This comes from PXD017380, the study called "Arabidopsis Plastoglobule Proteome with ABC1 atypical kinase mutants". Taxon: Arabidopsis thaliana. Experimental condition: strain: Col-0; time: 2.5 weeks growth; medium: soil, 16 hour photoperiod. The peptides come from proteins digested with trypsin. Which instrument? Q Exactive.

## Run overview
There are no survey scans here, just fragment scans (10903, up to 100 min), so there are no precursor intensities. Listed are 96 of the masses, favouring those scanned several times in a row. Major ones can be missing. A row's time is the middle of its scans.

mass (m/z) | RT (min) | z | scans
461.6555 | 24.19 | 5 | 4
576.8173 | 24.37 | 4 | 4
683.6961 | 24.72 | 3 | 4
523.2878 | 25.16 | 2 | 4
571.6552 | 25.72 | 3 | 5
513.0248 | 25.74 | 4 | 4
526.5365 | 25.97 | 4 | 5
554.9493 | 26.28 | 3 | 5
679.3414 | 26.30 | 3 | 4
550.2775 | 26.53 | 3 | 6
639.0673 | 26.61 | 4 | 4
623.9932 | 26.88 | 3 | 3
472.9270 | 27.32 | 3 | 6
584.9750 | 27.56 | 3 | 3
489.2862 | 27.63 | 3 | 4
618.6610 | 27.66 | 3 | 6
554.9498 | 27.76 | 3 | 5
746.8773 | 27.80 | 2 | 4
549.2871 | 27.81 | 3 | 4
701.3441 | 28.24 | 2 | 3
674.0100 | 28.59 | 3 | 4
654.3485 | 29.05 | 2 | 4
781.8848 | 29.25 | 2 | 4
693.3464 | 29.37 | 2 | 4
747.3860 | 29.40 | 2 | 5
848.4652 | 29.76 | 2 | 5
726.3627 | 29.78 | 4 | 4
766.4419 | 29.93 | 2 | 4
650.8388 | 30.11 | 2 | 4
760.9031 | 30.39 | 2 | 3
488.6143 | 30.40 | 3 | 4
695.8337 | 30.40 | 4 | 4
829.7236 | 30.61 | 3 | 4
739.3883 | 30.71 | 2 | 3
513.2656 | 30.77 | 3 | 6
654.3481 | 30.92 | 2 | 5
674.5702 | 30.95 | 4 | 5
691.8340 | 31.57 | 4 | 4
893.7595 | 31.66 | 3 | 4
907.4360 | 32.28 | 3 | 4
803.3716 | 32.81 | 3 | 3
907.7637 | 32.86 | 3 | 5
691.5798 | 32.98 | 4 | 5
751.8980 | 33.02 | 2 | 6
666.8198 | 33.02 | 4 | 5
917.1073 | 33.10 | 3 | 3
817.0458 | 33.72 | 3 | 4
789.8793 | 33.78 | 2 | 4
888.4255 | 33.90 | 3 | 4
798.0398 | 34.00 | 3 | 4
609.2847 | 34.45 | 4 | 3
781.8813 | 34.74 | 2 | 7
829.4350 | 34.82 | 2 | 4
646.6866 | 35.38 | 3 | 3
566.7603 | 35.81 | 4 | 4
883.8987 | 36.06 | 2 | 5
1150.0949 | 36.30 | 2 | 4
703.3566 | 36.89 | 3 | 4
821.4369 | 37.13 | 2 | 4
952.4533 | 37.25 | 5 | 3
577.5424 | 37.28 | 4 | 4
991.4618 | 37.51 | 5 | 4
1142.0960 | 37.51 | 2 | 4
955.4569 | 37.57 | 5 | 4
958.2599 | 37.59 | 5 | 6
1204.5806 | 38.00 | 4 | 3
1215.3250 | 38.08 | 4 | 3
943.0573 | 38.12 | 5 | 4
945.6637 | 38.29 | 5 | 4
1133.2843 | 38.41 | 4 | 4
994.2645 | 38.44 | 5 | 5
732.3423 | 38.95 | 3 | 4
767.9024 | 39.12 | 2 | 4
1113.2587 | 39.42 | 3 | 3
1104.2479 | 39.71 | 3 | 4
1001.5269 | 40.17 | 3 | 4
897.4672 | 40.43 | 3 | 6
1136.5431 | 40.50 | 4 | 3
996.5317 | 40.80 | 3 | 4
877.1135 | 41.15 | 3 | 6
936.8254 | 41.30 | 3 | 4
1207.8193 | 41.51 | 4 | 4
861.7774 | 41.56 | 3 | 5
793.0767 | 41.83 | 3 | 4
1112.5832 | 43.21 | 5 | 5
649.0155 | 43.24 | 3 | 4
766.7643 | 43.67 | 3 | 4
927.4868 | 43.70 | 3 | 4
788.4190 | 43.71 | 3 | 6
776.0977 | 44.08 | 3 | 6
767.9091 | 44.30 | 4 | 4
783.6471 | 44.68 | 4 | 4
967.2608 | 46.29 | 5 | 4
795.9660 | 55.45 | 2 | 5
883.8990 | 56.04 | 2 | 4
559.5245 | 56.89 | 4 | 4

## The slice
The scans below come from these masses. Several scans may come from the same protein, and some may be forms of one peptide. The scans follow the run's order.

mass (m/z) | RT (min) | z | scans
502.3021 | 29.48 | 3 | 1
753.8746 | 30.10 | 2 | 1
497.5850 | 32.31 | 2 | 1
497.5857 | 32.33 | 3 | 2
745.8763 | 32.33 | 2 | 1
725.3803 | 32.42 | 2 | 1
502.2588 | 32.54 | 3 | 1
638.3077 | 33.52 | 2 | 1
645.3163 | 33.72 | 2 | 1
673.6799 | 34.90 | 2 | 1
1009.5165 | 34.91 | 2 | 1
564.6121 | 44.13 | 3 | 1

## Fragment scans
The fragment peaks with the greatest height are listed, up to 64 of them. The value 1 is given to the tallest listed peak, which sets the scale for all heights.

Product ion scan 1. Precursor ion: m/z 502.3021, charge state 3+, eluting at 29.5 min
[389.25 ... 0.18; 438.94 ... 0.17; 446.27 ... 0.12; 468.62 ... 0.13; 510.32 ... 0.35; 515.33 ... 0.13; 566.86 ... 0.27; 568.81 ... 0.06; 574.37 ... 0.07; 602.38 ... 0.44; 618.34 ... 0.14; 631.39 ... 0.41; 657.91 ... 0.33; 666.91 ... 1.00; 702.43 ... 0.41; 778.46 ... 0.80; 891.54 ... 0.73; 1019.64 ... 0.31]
First choice: TAEAIKLFGGKITR
Confidence: 99%
Fragment ions:
389.25 → y3
574.37 → y5
631.39 → y6
778.46 → y7
891.54 → y8
446.27 → y8++
1019.64 → y9
510.32 → y9++
566.86 → y10++
602.38 → y11++
666.91 → y12++
702.43 → y13++
468.62 → y13+++
657.91 → y12-H2O++

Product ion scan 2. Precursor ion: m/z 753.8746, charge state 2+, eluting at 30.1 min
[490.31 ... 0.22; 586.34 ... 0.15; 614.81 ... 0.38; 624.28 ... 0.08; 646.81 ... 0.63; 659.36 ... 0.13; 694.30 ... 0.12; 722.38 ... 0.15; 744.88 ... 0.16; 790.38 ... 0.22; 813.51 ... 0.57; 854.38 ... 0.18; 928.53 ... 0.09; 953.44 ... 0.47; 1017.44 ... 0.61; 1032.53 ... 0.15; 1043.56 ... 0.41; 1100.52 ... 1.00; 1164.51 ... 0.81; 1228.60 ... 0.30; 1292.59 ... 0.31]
First choice: TIKFYTEC(cam)LGM(ox)K
Confidence: 90%
Fragment ions:
624.28 → y5
854.38 → y7
1017.44 → y8
1164.51 → y9
1292.59 → y10
646.81 → y10++
490.31 → b4
790.38 → y7-CH4SO
953.44 → y8-CH4SO
1100.52 → y9-CH4SO
614.81 → y10-CH4SO++

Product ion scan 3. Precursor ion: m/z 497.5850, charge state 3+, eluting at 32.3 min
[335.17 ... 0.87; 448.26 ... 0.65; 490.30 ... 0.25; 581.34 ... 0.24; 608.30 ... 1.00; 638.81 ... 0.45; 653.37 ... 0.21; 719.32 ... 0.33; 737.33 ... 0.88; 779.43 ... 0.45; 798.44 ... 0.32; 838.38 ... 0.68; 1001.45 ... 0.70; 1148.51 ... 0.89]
Relative to scan 2, the neutral mass is about 16.00 Da lighter. The peaks in common include that scan's b4. Moved by the same mass, divided by the ion's charge: scan 2's y7 to 838.38, y8 to 1001.45, y9 to 1148.51, y10++ to 638.81.
First choice: TIKFYTEC(cam)LGMK
Confidence: 99%
Fragment ions:
335.17 → y3
448.26 → y4
608.30 → y5
737.33 → y6
838.38 → y7
1001.45 → y8
1148.51 → y9
638.81 → y10++
490.30 → b4
653.37 → b5
719.32 → y6-H2O

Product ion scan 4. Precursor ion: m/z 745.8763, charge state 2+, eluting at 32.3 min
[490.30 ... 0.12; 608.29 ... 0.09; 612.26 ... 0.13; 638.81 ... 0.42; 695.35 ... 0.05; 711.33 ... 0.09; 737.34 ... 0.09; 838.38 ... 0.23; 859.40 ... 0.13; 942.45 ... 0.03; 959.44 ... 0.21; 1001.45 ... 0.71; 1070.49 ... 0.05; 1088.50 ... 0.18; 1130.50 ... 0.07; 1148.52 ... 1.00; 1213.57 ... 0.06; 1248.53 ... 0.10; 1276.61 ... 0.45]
The same neutral mass as scan 3, in a different charge state and at about the same time. The peaks in common include scan 3's b4, y5, y6, y7, y8, y9 and y10++.
First choice: TIKFYTEC(cam)LGMK
Confidence: 99%
Fragment ions:
608.29 → y5
737.34 → y6
838.38 → y7
1001.45 → y8
1148.52 → y9
1276.61 → y10
638.81 → y10++
695.35 → y11++
490.30 → b4
1130.50 → y9-H2O

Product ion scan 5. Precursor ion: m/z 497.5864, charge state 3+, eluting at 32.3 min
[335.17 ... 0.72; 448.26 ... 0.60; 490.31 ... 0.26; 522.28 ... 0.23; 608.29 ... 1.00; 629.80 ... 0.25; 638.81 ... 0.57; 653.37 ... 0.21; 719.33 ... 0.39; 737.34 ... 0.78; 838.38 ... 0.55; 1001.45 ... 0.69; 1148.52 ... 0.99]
Same neutral mass as scan 4, at another charge and at about the same time. Recurring here: scan 4's b4, y5, y6, y7, y8, y9 and y10++.
First choice: TIKFYTEC(cam)LGMK
Confidence: 99%
Fragment ions:
335.17 → y3
448.26 → y4
608.29 → y5
737.34 → y6
838.38 → y7
1001.45 → y8
1148.52 → y9
638.81 → y10++
490.31 → b4
653.37 → b5
719.33 → y6-H2O
629.80 → y10-H2O++

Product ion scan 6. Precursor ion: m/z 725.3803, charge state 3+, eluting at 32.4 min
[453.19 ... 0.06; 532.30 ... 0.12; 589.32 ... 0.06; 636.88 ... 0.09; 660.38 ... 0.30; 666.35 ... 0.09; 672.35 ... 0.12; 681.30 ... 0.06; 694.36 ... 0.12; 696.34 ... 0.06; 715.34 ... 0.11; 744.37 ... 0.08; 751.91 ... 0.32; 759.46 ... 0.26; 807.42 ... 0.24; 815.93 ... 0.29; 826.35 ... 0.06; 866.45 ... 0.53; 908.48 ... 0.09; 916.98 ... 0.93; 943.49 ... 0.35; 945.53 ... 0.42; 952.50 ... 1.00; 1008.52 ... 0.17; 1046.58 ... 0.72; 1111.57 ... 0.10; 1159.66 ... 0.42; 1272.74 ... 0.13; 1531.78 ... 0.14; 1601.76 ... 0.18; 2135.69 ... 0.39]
First choice: AAQATTQDDLLTWVKNDKR
Confidence: 99%
Fragment ions:
660.38 → y5
759.46 → y6
945.53 → y7
1046.58 → y8
1159.66 → y9
1272.74 → y10
636.88 → y10++
751.91 → y12++
815.93 → y13++
866.45 → y14++
916.98 → y15++
952.50 → y16++
807.42 → y13-NH3++
943.49 → y16-H2O++

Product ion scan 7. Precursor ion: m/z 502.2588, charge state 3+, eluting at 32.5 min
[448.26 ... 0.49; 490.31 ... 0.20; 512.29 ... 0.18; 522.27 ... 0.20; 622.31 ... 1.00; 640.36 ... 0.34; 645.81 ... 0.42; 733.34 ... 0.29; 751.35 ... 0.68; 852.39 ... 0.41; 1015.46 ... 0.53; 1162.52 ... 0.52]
Relative to scan 4, this peptide measures about 14.02 Da heavier. Shifted by that mass: scan 4's y5 to 622.31, y6 to 751.35, y7 to 852.39, y8 to 1015.46, y9 to 1162.52.
First choice: TIKFYTEC(pam)LGMK
Confidence: 90%
Fragment ions:
448.26 → y4
622.31 → y5
751.35 → y6
852.39 → y7
1015.46 → y8
1162.52 → y9
645.81 → y10++
733.34 → y6-H2O

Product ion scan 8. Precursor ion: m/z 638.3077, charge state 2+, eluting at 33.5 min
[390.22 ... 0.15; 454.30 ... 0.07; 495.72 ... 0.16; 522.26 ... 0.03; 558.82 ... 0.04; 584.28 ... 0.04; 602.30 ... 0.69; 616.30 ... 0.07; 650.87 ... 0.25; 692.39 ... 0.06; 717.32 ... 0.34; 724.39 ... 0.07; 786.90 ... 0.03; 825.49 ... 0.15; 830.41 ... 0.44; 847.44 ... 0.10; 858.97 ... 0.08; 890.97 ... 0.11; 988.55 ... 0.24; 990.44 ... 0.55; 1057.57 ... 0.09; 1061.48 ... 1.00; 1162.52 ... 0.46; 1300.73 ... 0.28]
First choice: ITAC(cam)LDPDGWK
Confidence: 99%
Fragment ions:
602.30 → y5
717.32 → y6
830.41 → y7
990.44 → y8
495.72 → y8++
1061.48 → y9
1162.52 → y10
584.28 → y5-H2O

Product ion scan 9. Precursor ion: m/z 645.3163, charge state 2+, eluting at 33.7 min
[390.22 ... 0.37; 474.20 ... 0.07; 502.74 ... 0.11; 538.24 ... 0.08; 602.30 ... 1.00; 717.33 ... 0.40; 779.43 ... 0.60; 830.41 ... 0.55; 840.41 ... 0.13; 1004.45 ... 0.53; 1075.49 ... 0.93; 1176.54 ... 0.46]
Relative to scan 8, this peptide measures about 14.02 Da heavier. Recurring here: scan 8's y5, y6 and y7. Shifted by that mass: scan 8's y8 to 1004.45, y9 to 1075.49, y10 to 1176.54.
First choice: ITAC(pam)LDPDGWK
Confidence: 75%
Fragment ions:
390.22 → y3
602.30 → y5
717.33 → y6
830.41 → y7
1004.45 → y8
1075.49 → y9
1176.54 → y10

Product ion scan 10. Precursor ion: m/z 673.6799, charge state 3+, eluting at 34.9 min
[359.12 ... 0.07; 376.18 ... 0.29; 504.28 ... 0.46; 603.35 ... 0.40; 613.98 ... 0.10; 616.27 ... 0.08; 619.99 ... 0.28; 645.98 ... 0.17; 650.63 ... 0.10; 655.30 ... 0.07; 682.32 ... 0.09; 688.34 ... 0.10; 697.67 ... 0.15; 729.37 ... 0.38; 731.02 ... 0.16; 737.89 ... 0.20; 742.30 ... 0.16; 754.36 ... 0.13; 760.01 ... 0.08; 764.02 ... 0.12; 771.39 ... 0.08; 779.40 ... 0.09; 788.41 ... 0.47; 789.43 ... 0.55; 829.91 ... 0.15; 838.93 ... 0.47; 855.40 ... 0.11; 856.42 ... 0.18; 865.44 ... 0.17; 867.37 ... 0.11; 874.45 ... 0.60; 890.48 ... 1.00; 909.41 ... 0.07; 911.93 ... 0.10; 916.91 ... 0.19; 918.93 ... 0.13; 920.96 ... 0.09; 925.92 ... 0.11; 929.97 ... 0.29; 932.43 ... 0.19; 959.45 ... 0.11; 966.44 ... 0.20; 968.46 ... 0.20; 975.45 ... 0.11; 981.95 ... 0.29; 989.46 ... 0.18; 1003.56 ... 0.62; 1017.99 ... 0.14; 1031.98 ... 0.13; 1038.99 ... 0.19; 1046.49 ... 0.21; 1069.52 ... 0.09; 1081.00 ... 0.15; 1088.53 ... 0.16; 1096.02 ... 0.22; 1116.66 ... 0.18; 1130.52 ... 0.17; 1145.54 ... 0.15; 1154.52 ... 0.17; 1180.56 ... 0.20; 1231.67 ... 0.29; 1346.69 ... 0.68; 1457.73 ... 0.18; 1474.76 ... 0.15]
First choice: AAQATTQDDLLTWVKNDK selected as M+1
Confidence: 98%
Fragment ions:
376.18 → y3
504.28 → y4
603.35 → y5
789.43 → y6
890.48 → y7
1003.56 → y8
1116.66 → y9
1231.67 → y10
1346.69 → y11
1474.76 → y12
737.89 → y12++
788.41 → y13++
838.93 → y14++
874.45 → y15++
1457.73 → y12-NH3
729.37 → y12-NH3++
779.40 → y13-H2O++
829.91 → y14-H2O++
865.44 → y15-H2O++
929.97 → y16-NH3++
655.30 → b7-NH3
359.12 → int. QDD

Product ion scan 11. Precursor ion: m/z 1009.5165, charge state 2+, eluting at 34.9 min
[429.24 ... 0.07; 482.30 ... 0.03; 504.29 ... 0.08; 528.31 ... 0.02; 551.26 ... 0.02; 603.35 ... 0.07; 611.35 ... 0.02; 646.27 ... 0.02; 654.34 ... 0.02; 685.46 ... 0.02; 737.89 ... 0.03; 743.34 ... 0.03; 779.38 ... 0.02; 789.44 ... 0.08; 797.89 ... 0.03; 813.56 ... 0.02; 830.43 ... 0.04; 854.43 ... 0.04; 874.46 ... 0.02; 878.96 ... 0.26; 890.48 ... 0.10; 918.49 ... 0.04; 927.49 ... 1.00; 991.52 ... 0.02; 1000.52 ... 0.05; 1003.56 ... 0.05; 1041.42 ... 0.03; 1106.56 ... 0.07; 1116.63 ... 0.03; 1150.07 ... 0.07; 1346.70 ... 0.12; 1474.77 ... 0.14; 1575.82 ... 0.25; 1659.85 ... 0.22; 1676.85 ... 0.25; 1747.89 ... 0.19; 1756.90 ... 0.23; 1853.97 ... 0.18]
Compared with scan 6, this peptide measures about 156.10 Da lighter. Moved by the same mass: scan 6's y5 to 504.29 (y4 here), y6 to 603.35 (y5 here), y7 to 789.44 (y6 here), y8 to 890.48 (y7 here), y9 to 1003.56 (y8 here).
First choice: AAQATTQDDLLTWVKNDK
Confidence: 99%
Fragment ions:
504.29 → y4
603.35 → y5
789.44 → y6
890.48 → y7
1003.56 → y8
1116.63 → y9
1346.70 → y11
1474.77 → y12
737.89 → y12++
1575.82 → y13
1676.85 → y14
1747.89 → y15
874.46 → y15++
1756.90 → b16
878.96 → b16++
1659.85 → y14-NH3
830.43 → y14-NH3++
654.34 → b7-H2O
1000.52 → prec-H2O++

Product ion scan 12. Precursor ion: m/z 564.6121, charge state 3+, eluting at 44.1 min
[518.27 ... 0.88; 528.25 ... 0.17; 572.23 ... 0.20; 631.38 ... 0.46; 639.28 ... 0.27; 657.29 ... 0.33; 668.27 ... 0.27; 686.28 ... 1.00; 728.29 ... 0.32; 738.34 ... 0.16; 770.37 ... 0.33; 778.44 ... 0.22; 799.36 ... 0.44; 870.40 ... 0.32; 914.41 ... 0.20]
First choice: SVFVDNIDFLKELE with an aluminium ion in place of three protons (+23.958 Da); the site is not settled
Confidence: 40%
Fragment ions:
631.38 → y5
778.44 → y6
572.23 → b5
686.28 → b6
799.36 → b7
914.41 → b8
668.27 → b6-H2O

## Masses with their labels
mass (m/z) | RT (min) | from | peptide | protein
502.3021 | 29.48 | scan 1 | TAEAIKLFGGKITR | At1g67280
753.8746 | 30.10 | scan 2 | TIKFYTEC(cam)LGM(ox)K | At1g67280
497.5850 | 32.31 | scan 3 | TIKFYTEC(cam)LGMK | At1g67280
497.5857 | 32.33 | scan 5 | TIKFYTEC(cam)LGMK | At1g67280
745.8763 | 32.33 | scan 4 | TIKFYTEC(cam)LGMK | At1g67280
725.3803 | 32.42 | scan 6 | AAQATTQDDLLTWVKNDKR | At1g67280
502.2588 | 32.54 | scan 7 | TIKFYTEC(pam)LGMK | At1g67280
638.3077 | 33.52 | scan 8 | ITAC(cam)LDPDGWK | At1g67280
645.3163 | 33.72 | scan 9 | ITAC(pam)LDPDGWK (uncertain) | At1g67280, if the peptide is right
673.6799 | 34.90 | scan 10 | AAQATTQDDLLTWVKNDK selected as M+1 | At1g67280
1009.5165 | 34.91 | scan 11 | AAQATTQDDLLTWVKNDK | At1g67280
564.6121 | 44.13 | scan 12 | SVFVDNIDFLKELE + an aluminium ion in place of three protons (+23.958 Da) (site open) (only a guess) | At1g67280, if the peptide is right

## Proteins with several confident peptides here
- Scans 1, 2, 3, 4, 5, 6, 7, 8, 10 and 11: 5 peptides of Probable lactoylglutathione lyase, chloroplastic (At1g67280, Q8W593). These scans cover residues 69-87, 102-113, 301-314 and 326-336 of its 350 residues. Scans 9 and 12 may belong here too.